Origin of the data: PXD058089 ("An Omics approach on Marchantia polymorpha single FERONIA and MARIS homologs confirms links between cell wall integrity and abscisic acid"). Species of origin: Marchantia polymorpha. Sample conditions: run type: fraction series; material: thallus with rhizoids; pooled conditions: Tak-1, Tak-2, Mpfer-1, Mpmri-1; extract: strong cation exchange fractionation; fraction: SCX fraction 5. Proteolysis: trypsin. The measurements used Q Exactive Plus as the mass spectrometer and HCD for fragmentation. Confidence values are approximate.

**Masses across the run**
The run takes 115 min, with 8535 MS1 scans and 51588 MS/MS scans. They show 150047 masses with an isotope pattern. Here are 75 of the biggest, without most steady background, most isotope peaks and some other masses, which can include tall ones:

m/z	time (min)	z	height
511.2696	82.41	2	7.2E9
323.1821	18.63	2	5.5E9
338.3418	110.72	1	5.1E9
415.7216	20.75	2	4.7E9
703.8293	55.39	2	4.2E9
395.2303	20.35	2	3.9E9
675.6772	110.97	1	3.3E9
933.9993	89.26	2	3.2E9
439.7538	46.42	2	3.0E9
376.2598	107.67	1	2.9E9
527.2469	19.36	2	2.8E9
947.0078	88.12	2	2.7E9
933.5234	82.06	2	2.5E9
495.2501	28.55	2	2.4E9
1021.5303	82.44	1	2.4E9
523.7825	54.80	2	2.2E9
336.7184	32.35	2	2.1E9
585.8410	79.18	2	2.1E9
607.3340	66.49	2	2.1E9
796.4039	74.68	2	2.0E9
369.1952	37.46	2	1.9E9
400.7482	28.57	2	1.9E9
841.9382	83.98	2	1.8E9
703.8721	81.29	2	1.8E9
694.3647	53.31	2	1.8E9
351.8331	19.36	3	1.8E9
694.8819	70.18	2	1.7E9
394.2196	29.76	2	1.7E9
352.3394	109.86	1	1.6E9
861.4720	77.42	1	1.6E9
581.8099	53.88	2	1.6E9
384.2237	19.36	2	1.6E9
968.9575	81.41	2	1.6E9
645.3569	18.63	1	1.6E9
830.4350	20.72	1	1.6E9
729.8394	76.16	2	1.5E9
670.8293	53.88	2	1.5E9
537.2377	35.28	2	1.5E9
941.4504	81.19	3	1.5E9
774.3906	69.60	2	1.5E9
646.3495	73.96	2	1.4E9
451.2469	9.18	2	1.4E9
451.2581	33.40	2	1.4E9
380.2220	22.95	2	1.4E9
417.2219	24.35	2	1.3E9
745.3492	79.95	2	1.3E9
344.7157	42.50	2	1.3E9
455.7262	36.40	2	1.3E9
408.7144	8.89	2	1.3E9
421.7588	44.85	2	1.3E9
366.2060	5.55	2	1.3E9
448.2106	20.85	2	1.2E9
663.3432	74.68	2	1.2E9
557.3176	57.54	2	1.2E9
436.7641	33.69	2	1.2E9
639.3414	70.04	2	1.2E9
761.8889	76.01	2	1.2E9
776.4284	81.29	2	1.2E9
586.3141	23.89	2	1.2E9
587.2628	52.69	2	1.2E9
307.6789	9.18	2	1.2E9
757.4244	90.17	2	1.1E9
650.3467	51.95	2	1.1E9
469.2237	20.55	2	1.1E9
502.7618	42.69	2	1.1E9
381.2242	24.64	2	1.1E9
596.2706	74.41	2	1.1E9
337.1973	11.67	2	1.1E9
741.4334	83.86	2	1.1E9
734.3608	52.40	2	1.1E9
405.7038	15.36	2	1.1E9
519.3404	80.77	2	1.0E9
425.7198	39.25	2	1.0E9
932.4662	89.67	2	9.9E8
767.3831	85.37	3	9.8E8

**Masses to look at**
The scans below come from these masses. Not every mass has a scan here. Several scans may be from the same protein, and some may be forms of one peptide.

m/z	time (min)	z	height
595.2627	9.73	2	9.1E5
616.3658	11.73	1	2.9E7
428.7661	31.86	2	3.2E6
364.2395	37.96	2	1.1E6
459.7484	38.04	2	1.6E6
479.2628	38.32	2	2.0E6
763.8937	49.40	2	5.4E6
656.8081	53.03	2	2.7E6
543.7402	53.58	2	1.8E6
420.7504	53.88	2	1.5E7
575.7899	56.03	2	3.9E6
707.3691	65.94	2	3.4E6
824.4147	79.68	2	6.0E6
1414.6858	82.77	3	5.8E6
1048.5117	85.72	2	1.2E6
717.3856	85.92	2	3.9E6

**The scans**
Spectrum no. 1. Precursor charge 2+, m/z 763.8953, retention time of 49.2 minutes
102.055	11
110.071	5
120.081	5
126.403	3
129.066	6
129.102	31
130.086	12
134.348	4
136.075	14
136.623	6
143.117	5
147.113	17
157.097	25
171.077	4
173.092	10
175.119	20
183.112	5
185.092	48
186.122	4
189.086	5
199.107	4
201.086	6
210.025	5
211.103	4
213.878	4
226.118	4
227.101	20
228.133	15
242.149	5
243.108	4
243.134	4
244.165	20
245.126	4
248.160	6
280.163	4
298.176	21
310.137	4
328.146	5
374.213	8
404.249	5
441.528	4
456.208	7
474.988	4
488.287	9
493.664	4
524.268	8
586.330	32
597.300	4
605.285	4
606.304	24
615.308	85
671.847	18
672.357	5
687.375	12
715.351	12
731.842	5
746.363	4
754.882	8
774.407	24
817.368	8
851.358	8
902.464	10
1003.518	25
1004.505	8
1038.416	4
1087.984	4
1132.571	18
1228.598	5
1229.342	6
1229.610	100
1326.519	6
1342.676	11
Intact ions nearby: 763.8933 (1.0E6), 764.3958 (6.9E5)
Call: SPLPETQSTPGSGIR (confidence 99%)
Annotated peaks: 102.055 [imm(E)], 157.097 [a(2)], 171.077 [internal ST-H2O], 175.119 [y(1)], 185.092 [b(2)], 189.086 [internal ST], 199.107 [internal TP], 227.101 [internal PE], 280.163 [b(3)-H2O], 298.176 [b(3)], 456.208 [internal PETQ], 524.268 [b(5)], 586.330 [y(6)], 606.304 [y(12)-H2O++], 615.308 [y(12)++], 671.847 [y(13)++], 687.375 [y(7)], 754.882 [parent-H2O++], 774.407 [y(8)], 902.464 [y(9)], 1003.518 [y(10)], 1132.571 [y(11)], 1229.610 [y(12)], 1342.676 [y(13)]

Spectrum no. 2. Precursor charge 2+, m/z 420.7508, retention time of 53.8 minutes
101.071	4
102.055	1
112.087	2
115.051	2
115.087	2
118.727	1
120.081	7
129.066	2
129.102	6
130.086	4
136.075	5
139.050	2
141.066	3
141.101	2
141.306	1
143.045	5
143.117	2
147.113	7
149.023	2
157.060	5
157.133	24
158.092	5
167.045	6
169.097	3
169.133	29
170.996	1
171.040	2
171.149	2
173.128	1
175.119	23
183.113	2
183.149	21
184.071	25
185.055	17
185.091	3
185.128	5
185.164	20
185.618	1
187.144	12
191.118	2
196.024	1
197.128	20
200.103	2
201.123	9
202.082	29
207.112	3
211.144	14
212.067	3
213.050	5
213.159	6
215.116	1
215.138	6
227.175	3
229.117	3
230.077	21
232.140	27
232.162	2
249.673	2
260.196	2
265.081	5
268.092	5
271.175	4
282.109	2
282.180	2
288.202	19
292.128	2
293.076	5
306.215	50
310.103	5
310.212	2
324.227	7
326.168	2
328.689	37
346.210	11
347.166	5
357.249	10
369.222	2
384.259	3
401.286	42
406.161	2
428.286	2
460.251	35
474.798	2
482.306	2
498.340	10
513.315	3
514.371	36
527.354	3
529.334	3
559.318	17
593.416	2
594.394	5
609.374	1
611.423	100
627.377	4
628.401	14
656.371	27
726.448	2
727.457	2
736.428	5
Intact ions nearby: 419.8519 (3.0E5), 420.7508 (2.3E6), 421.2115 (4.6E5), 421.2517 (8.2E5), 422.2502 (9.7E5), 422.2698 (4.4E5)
Call: NDPLLLR (confidence 99%)
Annotated peaks: 112.087 [imm(R-NH3)], 158.092 [y(1)-NH3], 175.119 [y(1)], 202.082 [a(2)], 212.067 [b(2)-H2O], 213.050 [b(2)-NH3], 230.077 [b(2)], 271.175 [y(2)-NH3], 288.202 [y(2)], 306.215 [y(5)++], 310.103 [b(3)-NH3], 324.227 [internal PLL], 326.168 [internal DPL], 384.259 [y(3)-NH3], 401.286 [y(3)], 514.371 [y(4)], 594.394 [y(5)-NH3], 611.423 [y(5)], 726.448 [y(6)]

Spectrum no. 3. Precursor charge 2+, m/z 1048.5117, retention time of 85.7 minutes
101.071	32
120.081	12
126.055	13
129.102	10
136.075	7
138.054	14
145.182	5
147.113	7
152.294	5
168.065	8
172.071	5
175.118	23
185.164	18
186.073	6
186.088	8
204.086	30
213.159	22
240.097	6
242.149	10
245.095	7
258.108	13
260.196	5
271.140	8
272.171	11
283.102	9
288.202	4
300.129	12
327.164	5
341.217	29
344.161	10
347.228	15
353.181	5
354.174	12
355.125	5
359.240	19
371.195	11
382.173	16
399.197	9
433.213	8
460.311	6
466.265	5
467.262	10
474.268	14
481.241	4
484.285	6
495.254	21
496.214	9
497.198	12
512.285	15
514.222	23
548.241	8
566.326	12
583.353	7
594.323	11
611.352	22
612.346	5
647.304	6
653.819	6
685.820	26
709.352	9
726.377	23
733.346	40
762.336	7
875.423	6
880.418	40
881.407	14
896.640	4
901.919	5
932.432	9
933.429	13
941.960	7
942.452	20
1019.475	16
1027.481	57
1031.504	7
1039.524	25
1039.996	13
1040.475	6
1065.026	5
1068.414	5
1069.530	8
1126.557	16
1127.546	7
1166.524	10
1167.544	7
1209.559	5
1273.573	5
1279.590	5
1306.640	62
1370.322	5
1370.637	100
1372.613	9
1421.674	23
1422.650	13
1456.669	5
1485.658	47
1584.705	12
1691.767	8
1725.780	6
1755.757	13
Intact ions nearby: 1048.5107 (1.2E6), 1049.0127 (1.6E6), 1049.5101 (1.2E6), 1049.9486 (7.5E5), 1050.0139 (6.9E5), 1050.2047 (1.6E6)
Call: VLQGNVDPM(+15.99)VFFGSDDAIR (confidence 99%)
Annotated peaks: 101.071 [imm(Q)], 120.081 [imm(F)], 172.071 [internal GN], 175.118 [y(1)], 185.164 [a(2)], 186.088 [internal QG], 213.159 [b(2)], 242.149 [internal LQ], 245.095 [internal PM(+15.99)], 271.140 [internal GNV], 288.202 [y(2)], 300.129 [internal QGN], 341.217 [b(3)], 344.161 [internal PM(+15.99)V], 359.240 [y(3)], 399.197 [internal QGNV], 474.268 [y(4)], 484.285 [a(5)], 495.254 [b(5)-NH3], 512.285 [b(5)], 583.353 [a(6)], 594.323 [b(6)-NH3], 611.352 [b(6)], 653.819 [y(12)-CH4SO++], 685.820 [y(12)++], 709.352 [b(7)-NH3], 726.377 [b(7)], 733.346 [y(7)], 880.418 [y(8)], 933.429 [y(17)-H2O++], 1027.481 [y(9)], 1039.996 [parent-NH3++], 1069.530 [b(10)], 1126.557 [y(10)], 1273.573 [y(11)], 1306.640 [y(12)-CH4SO], 1370.637 [y(12)], 1421.674 [y(13)-CH4SO], 1485.658 [y(13)], 1584.705 [y(14)]

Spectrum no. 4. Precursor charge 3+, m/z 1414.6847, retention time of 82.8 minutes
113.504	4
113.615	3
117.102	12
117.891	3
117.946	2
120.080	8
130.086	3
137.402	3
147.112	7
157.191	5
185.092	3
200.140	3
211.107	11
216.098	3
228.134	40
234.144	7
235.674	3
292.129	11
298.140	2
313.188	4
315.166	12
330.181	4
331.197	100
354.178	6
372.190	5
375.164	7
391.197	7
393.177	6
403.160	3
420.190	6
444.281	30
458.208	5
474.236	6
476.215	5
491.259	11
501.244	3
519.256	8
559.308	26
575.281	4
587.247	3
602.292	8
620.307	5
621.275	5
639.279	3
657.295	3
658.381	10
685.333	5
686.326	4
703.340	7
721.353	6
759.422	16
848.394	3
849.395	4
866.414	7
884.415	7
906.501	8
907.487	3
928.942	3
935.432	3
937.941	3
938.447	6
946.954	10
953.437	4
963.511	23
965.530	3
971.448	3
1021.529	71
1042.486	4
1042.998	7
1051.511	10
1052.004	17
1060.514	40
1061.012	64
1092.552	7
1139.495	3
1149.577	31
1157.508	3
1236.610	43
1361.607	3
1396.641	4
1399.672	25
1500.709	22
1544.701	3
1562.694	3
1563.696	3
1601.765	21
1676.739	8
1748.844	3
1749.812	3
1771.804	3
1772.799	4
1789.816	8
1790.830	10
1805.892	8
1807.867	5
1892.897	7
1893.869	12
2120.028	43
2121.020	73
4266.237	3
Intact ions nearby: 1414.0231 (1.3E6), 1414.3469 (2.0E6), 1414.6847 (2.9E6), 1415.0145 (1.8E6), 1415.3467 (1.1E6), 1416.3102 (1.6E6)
Call: unidentified

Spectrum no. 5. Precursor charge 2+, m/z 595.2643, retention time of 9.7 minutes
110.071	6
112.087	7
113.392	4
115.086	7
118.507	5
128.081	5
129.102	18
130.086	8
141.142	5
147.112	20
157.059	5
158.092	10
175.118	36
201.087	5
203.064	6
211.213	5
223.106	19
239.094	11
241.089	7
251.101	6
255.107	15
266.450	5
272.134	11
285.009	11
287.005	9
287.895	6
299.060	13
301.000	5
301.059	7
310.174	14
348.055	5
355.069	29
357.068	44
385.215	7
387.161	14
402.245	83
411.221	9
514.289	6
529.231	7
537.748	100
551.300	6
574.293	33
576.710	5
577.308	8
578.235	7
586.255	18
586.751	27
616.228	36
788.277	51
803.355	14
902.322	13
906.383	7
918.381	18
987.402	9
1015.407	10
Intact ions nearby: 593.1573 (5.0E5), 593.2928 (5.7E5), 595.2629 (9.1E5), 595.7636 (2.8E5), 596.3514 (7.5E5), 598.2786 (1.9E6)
Call: DRDGGDGDGGLR (confidence 99%)
Annotated peaks: 112.087 [imm(R-NH3)], 158.092 [y(1)-NH3], 175.118 [y(1)], 255.107 [b(2)-NH3], 272.134 [b(2)], 385.215 [y(4)-NH3], 387.161 [b(3)], 402.245 [y(4)], 529.231 [y(11)-NH3++], 537.748 [y(11)++], 574.293 [y(6)], 586.255 [parent-H2O++], 586.751 [parent-NH3++], 616.228 [b(6)], 788.277 [b(8)], 803.355 [y(9)], 902.322 [b(10)], 918.381 [y(10)], 1015.407 [b(11)]

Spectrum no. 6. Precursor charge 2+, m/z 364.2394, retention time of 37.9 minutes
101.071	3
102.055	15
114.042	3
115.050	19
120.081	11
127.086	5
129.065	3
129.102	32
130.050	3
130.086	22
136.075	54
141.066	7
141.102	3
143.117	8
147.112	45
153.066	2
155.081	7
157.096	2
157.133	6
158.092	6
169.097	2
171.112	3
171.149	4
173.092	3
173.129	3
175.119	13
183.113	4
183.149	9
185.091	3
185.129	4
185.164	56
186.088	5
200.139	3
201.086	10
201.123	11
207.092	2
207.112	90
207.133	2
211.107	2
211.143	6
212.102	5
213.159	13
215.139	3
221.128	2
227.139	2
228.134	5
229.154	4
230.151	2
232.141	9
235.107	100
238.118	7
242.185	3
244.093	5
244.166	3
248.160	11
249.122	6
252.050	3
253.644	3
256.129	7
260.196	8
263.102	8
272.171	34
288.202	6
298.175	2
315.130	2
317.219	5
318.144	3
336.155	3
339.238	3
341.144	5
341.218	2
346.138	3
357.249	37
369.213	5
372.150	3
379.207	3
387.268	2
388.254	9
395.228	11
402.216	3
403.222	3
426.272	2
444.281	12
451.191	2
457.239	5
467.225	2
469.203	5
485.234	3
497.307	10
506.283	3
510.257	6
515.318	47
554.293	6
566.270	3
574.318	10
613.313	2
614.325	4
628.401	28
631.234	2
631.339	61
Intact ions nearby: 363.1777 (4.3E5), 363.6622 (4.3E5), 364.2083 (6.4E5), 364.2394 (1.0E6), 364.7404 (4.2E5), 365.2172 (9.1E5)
Call: VLASPLK (confidence 95%)
Annotated peaks: 129.102 [y(1)-H2O], 130.086 [y(1)-NH3], 147.112 [y(1)], 185.164 [a(2)], 213.159 [b(2)], 238.118 [internal ASP-H2O], 242.185 [y(2)-H2O], 256.129 [internal ASP], 260.196 [y(2)], 298.175 [internal SPL], 339.238 [y(3)-H2O], 357.249 [y(3)], 369.213 [internal LASP], 426.272 [y(4)-H2O], 444.281 [y(4)], 497.307 [y(5)-H2O], 515.318 [y(5)], 628.401 [y(6)]

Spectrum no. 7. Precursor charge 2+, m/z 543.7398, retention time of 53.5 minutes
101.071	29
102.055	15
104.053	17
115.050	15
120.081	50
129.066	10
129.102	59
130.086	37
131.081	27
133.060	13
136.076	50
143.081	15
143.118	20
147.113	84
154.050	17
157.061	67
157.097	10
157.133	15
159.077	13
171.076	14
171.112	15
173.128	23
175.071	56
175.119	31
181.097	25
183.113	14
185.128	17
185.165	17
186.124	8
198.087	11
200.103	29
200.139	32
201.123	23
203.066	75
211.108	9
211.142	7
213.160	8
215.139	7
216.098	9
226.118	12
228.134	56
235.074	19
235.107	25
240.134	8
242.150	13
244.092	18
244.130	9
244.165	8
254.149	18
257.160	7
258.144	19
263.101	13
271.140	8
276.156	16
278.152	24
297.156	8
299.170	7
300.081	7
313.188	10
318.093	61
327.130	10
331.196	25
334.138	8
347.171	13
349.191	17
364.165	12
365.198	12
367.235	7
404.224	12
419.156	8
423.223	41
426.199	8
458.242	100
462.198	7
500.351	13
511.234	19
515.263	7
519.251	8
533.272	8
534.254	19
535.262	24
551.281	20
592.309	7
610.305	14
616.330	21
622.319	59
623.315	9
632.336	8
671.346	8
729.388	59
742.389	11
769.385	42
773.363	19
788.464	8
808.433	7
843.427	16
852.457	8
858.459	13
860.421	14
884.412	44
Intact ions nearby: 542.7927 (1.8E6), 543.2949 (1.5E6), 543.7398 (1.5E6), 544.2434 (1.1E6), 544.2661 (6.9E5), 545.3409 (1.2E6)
Call: SDDFAQFEK (confidence 99%)
Annotated peaks: 101.071 [imm(Q)], 102.055 [imm(E)], 120.081 [imm(F)], 129.102 [y(1)-H2O], 130.086 [y(1)-NH3], 147.113 [y(1)], 175.071 [a(2)], 203.066 [b(2)], 258.144 [y(2)-H2O], 276.156 [y(2)], 300.081 [b(3)-H2O], 318.093 [b(3)], 334.138 [internal DFA], 347.171 [internal FAQ], 423.223 [y(3)], 462.198 [internal DFAQ], 533.272 [y(4)-H2O], 534.254 [y(4)-NH3], 551.281 [y(4)], 622.319 [y(5)], 769.385 [y(6)], 884.412 [y(7)]
Likely also present: LNMPLDTQR/2 at m/z 544.28, with 175.119 [y(1)], 228.134 [b(2)], 404.224 [y(3)], 519.251 [y(4)], 632.336 [y(5)], 729.388 [y(6)]

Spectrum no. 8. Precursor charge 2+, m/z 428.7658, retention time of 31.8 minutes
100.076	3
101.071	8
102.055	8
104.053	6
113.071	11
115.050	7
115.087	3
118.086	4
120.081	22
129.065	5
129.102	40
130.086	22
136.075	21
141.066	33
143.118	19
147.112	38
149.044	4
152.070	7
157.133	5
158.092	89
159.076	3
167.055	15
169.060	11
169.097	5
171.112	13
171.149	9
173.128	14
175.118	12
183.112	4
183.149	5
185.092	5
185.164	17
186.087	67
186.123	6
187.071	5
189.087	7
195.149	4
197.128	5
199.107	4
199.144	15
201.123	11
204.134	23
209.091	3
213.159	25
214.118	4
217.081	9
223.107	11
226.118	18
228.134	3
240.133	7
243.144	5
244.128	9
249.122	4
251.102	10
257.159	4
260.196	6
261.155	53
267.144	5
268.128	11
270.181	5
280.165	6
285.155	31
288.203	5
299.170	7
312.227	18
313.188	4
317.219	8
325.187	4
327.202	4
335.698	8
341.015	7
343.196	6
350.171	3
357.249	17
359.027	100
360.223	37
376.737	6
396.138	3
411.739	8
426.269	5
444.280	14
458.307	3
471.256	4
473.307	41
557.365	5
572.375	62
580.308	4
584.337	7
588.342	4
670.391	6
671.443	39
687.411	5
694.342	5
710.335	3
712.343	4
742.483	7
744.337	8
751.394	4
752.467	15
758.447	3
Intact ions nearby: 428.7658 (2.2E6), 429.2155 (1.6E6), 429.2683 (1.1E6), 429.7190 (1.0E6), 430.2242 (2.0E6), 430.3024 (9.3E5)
Call: NAVVLVNK (confidence 99%)
Annotated peaks: 129.102 [y(1)-H2O], 130.086 [y(1)-NH3], 147.112 [y(1)], 158.092 [a(2)], 169.060 [b(2)-NH3], 186.087 [b(2)], 243.144 [y(2)-H2O], 244.128 [y(2)-NH3], 257.159 [a(3)], 261.155 [y(2)], 267.144 [b(3)-H2O], 268.128 [b(3)-NH3], 270.181 [internal AVV], 285.155 [b(3)], 312.227 [internal VVL], 327.202 [internal LVN], 343.196 [y(3)-NH3], 360.223 [y(3)], 426.269 [internal VLVN], 473.307 [y(4)], 572.375 [y(5)], 671.443 [y(6)], 742.483 [y(7)]

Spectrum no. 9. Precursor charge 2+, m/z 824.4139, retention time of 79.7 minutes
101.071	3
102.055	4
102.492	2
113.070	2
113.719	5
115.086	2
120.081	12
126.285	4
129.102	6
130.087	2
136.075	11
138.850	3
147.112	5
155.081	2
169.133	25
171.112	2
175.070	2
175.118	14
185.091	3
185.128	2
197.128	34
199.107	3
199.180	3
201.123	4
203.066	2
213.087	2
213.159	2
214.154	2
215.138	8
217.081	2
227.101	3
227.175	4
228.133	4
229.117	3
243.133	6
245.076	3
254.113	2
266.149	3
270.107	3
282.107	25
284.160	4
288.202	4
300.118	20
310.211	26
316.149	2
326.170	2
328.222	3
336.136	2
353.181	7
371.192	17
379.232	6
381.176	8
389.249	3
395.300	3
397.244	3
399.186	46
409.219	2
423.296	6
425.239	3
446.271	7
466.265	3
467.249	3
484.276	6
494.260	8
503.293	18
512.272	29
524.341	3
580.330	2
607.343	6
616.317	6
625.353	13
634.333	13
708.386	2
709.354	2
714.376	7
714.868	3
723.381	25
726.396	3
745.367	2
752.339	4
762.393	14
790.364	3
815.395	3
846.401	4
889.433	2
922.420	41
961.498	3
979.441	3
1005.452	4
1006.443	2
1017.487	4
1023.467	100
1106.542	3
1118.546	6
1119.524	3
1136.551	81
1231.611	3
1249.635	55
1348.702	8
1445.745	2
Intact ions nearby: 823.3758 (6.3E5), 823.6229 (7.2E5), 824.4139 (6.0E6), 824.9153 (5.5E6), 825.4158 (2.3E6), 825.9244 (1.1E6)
Call: DSPVLLTC(+57.02)QMGGTLR (confidence 99%)
Annotated peaks: 101.071 [imm(Q)], 169.133 [internal PV-CO], 175.070 [a(2)], 175.118 [y(1)], 185.091 [internal SP], 197.128 [internal PV], 199.180 [internal LL-CO], 203.066 [b(2)], 213.159 [internal VL], 215.138 [internal LT], 227.175 [internal LL], 266.149 [internal SPV-H2O], 282.107 [b(3)-H2O], 284.160 [internal SPV], 288.202 [y(2)], 300.118 [b(3)], 310.211 [internal PVL], 328.222 [internal LLT], 371.192 [a(4)], 381.176 [b(4)-H2O], 389.249 [y(3)], 397.244 [internal SPVL], 399.186 [b(4)], 423.296 [internal PVLL], 446.271 [y(4)], 484.276 [a(5)], 494.260 [b(5)-H2O], 503.293 [y(5)], 512.272 [b(5)], 524.341 [internal PVLLT], 607.343 [b(6)-H2O], 616.317 [y(6)-H2O], 625.353 [b(6)], 634.333 [y(6)], 708.386 [b(7)-H2O], 714.376 [y(13)-H2O++], 714.868 [y(13)-NH3++], 723.381 [y(13)++], 726.396 [b(7)], 745.367 [y(7)-NH3], 762.393 [y(7)], 922.420 [y(8)], 1005.452 [y(9)-H2O], 1006.443 [y(9)-NH3], 1023.467 [y(9)], 1118.546 [y(10)-H2O], 1119.524 [y(10)-NH3], 1136.551 [y(10)], 1249.635 [y(11)], 1348.702 [y(12)], 1445.745 [y(13)]

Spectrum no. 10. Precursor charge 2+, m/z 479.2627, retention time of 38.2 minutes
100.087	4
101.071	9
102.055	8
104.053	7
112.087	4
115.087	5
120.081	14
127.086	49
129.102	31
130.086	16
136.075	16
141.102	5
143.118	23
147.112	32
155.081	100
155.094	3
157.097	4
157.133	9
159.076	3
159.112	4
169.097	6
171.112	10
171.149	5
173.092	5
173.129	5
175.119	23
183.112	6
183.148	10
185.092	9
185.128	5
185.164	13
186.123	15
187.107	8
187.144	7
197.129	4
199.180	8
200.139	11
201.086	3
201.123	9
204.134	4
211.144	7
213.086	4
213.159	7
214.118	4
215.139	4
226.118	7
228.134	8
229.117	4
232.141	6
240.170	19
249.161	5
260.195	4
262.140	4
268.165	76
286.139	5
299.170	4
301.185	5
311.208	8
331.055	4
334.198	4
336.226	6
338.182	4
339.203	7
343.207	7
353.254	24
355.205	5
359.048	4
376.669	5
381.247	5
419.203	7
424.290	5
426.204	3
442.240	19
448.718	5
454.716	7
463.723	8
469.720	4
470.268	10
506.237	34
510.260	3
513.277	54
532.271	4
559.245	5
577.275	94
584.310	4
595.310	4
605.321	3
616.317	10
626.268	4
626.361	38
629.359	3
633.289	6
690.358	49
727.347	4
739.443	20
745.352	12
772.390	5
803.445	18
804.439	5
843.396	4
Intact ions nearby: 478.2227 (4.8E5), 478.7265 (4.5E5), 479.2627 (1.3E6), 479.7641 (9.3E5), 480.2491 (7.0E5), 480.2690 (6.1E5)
Call: GPLIASPM(+15.99)R (confidence 99%)
Annotated peaks: 104.053 [imm(M)], 112.087 [imm(R-NH3)], 127.086 [a(2)], 155.081 [b(2)], 157.097 [internal SP-CO], 157.133 [internal IA-CO], 159.076 [internal AS], 175.119 [y(1)], 183.148 [internal PL-CO], 185.092 [internal SP], 185.128 [internal IA], 211.144 [internal PL], 240.170 [a(3)], 268.165 [b(3)], 353.254 [a(4)], 381.247 [b(4)], 419.203 [y(3)], 442.240 [y(8)-NH3++], 506.237 [y(4)], 513.277 [y(5)-CH4SO], 577.275 [y(5)], 626.361 [y(6)-CH4SO], 690.358 [y(6)], 739.443 [y(7)-CH4SO], 803.445 [y(7)]

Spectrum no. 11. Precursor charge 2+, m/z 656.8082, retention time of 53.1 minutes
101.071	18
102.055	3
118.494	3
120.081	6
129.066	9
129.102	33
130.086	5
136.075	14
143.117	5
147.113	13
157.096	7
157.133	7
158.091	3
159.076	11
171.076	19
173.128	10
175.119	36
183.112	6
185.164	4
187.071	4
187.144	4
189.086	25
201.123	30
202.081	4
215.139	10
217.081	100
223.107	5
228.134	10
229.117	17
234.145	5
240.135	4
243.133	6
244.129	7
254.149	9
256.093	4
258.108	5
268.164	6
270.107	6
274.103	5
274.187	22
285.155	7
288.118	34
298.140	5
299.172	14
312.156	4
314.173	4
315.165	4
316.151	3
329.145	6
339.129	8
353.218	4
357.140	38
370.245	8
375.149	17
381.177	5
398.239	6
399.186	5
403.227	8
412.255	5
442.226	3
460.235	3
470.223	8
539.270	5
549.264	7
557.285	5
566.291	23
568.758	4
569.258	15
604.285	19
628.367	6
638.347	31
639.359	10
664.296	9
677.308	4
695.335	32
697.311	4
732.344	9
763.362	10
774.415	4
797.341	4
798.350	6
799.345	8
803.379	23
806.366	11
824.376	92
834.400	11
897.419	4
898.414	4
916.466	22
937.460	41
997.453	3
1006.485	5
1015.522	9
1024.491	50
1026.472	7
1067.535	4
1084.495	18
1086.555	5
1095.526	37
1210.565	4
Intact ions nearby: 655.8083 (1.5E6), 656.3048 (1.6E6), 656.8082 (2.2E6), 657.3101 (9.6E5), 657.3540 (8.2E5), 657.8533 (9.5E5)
Call: VESYAVDMAEAK (confidence 90%)
Annotated peaks: 102.055 [imm(E)], 129.102 [y(1)-H2O], 130.086 [y(1)-NH3], 136.075 [imm(Y)], 147.113 [y(1)], 201.123 [a(2)], 229.117 [b(2)], 298.140 [b(3)-H2O], 316.151 [b(3)], 549.264 [y(5)], 664.296 [y(6)], 763.362 [y(7)], 834.400 [y(8)], 1084.495 [y(10)]
Likely also present: TDASIEEYEVR/2 at m/z 656.31, with 175.119 [y(1)], 217.081 [b(2)], 274.187 [y(2)], 288.118 [b(3)], 375.149 [b(4)], 403.227 [y(3)], 566.291 [y(4)], 695.335 [y(5)], 824.376 [y(6)], 937.460 [y(7)], 1024.491 [y(8)], 1095.526 [y(9)]

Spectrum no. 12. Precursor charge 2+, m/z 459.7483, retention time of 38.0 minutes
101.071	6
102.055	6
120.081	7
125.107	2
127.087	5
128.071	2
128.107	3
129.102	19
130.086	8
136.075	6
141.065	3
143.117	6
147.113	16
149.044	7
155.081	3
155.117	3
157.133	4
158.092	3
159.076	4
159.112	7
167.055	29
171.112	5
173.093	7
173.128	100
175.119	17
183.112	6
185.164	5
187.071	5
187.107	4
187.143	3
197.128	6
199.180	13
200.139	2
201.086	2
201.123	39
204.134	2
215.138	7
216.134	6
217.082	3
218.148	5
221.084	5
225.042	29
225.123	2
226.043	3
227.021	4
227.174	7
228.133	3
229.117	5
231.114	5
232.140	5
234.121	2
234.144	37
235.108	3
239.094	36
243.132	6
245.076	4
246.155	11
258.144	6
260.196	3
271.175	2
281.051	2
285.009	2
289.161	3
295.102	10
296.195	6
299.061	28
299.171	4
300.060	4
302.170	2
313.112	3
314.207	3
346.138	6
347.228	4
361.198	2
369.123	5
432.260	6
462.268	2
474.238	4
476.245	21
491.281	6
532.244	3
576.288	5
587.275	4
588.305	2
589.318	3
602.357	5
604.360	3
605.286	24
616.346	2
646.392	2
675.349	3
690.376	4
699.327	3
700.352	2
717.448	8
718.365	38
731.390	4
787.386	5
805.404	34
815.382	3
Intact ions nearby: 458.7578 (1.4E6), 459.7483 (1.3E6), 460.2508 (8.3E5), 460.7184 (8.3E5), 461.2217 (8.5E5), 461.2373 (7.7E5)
Call: LSLETEAR (confidence 99%)
Annotated peaks: 102.055 [imm(E)], 158.092 [y(1)-NH3], 173.128 [a(2)], 175.119 [y(1)], 183.112 [b(2)-H2O], 201.123 [b(2)], 246.155 [y(2)], 296.195 [b(3)-H2O], 314.207 [b(3)], 476.245 [y(4)], 587.275 [y(5)-H2O], 605.286 [y(5)], 718.365 [y(6)], 787.386 [y(7)-H2O], 805.404 [y(7)]

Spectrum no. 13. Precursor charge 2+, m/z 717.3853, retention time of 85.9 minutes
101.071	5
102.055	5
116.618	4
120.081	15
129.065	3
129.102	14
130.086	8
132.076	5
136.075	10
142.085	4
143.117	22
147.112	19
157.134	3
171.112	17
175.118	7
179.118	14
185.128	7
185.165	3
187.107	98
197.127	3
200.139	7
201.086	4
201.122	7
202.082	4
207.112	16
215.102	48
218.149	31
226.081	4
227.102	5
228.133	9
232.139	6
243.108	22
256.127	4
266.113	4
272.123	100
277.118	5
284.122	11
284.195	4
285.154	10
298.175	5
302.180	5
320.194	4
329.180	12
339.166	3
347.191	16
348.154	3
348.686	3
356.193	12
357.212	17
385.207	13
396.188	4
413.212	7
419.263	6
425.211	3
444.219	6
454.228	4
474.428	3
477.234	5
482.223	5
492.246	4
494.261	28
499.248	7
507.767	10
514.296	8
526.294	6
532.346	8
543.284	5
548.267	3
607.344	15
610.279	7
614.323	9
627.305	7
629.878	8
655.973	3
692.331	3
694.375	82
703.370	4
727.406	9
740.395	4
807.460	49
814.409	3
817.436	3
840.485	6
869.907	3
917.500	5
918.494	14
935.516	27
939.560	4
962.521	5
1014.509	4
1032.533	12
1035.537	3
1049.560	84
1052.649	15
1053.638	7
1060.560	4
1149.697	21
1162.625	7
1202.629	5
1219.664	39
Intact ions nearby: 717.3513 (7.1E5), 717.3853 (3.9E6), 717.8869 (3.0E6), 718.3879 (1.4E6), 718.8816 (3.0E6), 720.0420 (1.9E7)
Call: DVGLNQISLFEAK (confidence 99%)
Annotated peaks: 101.071 [imm(Q)], 102.055 [imm(E)], 120.081 [imm(F)], 129.102 [y(1)-H2O], 130.086 [y(1)-NH3], 143.117 [internal GL-CO], 147.112 [y(1)], 171.112 [internal GL], 187.107 [a(2)], 200.139 [y(2)-H2O], 201.086 [internal EA], 201.122 [y(2)-NH3], 215.102 [b(2)], 218.149 [y(2)], 228.133 [internal LN], 243.108 [internal NQ], 272.123 [b(3)], 277.118 [internal FE], 285.154 [internal GLN], 329.180 [y(3)-H2O], 347.191 [y(3)], 348.154 [internal FEA], 356.193 [internal LNQ], 357.212 [a(4)], 385.207 [b(4)], 413.212 [internal GLNQ], 477.234 [y(4)-NH3], 482.223 [b(5)-NH3], 494.261 [y(4)], 499.248 [b(5)], 607.344 [y(5)], 610.279 [b(6)-NH3], 627.305 [b(6)], 694.375 [y(6)], 740.395 [b(7)], 807.460 [y(7)], 917.500 [y(8)-H2O], 918.494 [y(8)-NH3], 935.516 [y(8)], 1032.533 [y(9)-NH3], 1049.560 [y(9)], 1202.629 [y(11)-NH3], 1219.664 [y(11)]

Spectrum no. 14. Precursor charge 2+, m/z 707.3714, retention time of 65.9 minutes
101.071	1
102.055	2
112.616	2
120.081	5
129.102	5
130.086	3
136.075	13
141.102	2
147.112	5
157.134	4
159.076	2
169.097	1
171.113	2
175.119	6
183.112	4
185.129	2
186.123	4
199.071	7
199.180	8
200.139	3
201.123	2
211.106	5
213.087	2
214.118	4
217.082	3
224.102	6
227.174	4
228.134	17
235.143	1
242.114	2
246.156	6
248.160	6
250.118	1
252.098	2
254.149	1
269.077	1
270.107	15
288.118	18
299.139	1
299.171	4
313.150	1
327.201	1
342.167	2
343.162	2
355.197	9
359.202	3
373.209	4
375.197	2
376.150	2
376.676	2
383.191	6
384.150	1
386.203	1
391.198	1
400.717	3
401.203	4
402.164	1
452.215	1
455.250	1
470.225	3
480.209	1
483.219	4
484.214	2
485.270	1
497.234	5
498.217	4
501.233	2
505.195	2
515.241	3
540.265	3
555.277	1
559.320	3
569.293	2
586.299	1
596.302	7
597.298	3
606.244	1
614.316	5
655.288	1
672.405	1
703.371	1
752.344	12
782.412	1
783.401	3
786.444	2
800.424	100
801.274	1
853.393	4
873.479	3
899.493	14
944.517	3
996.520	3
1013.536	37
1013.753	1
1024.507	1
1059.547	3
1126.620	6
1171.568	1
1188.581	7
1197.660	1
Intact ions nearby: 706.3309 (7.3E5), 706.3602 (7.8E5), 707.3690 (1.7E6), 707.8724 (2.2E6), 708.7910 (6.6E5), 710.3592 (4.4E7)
Call: ESAINVPTNLEAR (confidence 99%)
Annotated peaks: 102.055 [a(1)], 157.134 [internal AI-CO], 159.076 [internal SA], 175.119 [y(1)], 185.129 [internal AI], 186.123 [internal NV-CO], 199.071 [b(2)-H2O], 200.139 [internal IN-CO], 214.118 [internal NV], 217.082 [b(2)], 228.134 [internal IN], 246.156 [y(2)], 270.107 [b(3)-H2O], 288.118 [b(3)], 299.171 [internal AIN], 313.150 [internal PTN], 327.201 [internal INV], 373.209 [a(4)], 375.197 [y(3)], 383.191 [b(4)-H2O], 386.203 [internal SAIN], 400.717 [y(7)++], 401.203 [b(4)], 497.234 [b(5)-H2O], 498.217 [b(5)-NH3], 515.241 [b(5)], 555.277 [internal PTNLE], 596.302 [b(6)-H2O], 614.316 [b(6)], 703.371 [y(6)], 782.412 [y(7)-H2O], 783.401 [y(7)-NH3], 800.424 [y(7)], 899.493 [y(8)], 1013.536 [y(9)], 1126.620 [y(10)], 1197.660 [y(11)]

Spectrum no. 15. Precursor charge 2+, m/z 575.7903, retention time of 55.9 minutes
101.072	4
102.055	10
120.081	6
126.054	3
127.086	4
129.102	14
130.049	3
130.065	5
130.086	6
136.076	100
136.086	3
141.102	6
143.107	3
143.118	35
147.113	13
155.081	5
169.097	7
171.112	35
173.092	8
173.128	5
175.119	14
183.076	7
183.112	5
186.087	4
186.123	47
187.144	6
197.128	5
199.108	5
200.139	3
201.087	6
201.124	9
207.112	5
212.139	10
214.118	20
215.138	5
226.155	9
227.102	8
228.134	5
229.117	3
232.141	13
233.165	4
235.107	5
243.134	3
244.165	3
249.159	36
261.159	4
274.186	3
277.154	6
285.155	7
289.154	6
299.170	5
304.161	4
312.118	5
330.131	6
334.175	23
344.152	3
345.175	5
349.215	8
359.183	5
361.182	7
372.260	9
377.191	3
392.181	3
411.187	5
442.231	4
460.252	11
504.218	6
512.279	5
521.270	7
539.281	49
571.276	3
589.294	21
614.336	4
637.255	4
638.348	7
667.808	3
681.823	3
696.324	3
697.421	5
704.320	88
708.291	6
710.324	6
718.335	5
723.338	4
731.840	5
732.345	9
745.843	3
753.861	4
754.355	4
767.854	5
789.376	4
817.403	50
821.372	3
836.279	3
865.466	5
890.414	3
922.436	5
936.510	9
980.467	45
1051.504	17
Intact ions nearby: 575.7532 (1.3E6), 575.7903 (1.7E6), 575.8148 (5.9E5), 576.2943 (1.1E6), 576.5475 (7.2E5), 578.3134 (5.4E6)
Call: VAYIDEVEGR (confidence 99%)
Annotated peaks: 102.055 [imm(E)], 136.076 [imm(Y)], 143.118 [a(2)], 171.112 [b(2)], 175.119 [y(1)], 201.124 [internal ID-CO], 207.112 [internal AY-CO], 229.117 [internal ID], 232.141 [y(2)], 235.107 [internal AY], 249.159 [internal YI-CO], 277.154 [internal YI], 334.175 [b(3)], 344.152 [y(3)-NH3], 361.182 [y(3)], 392.181 [internal YID], 460.252 [y(4)], 589.294 [y(5)], 704.320 [y(6)], 817.403 [y(7)], 980.467 [y(8)], 1051.504 [y(9)]

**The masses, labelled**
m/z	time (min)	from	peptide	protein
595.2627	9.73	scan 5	DRDGGDGDGGLR	1,3-beta-glucan synthase (A0AAF6B4H1)
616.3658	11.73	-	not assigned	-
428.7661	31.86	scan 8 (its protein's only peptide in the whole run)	NAVVLVNK	Ribosomal protein L14 (A0A176WH23) (rests on one peptide)
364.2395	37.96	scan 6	VLASPLK	1,3-beta-glucan synthase (A0AAF6B4H1)
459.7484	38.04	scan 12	LSLETEAR	Uncharacterized protein (A0A176VML5)
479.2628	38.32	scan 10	GPLIASPM(+15.99)R	Uroporphyrinogen decarboxylase (A0A2R6XGE6)
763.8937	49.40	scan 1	SPLPETQSTPGSGIR	1,3-beta-glucan synthase (A0AAF6B4H1)
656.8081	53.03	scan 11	VESYAVDMAEAK	Uncharacterized protein (A0A176VML5)
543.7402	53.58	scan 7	SDDFAQFEK	Uncharacterized protein (A0A176VML5)
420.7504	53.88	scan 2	NDPLLLR	Uroporphyrinogen decarboxylase (A0A2R6XGE6)
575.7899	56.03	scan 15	VAYIDEVEGR	1,3-beta-glucan synthase (A0AAF6B4H1)
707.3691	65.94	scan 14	ESAINVPTNLEAR	1,3-beta-glucan synthase (A0AAF6B4H1)
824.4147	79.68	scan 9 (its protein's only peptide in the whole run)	DSPVLLTC(+57.02)QMGGTLR	Rhodanese domain-containing protein (A0AAF6AZZ4) (rests on one peptide)
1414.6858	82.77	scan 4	not assigned	-
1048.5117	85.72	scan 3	VLQGNVDPM(+15.99)VFFGSDDAIR	Uroporphyrinogen decarboxylase (A0A2R6XGE6)
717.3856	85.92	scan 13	DVGLNQISLFEAK	1,3-beta-glucan synthase (A0AAF6B4H1)

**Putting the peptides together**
- Scans 1, 5, 6, 13, 14 and 15: 6 peptides of 1,3-beta-glucan synthase (Mp_3g24830, A0AAF6B4H1). These scans cover residues 22-33, 81-95, 1132-1144, 1342-1351, 1474-1480 and 1541-1553 of its 2015 residues.
- Scans 2, 3 and 10: 3 peptides of Uroporphyrinogen decarboxylase (MARPO_0015s0009, A0A2R6XGE6). These scans cover residues 10-16, 100-108 and 291-309 of its 370 residues.
- Scans 7, 11 and 12: 3 peptides of Uncharacterized protein (AXG93_4170s1040, A0A176VML5). These scans cover residues 1381-1392, 1804-1812 and 1969-1976 of its 2247 residues.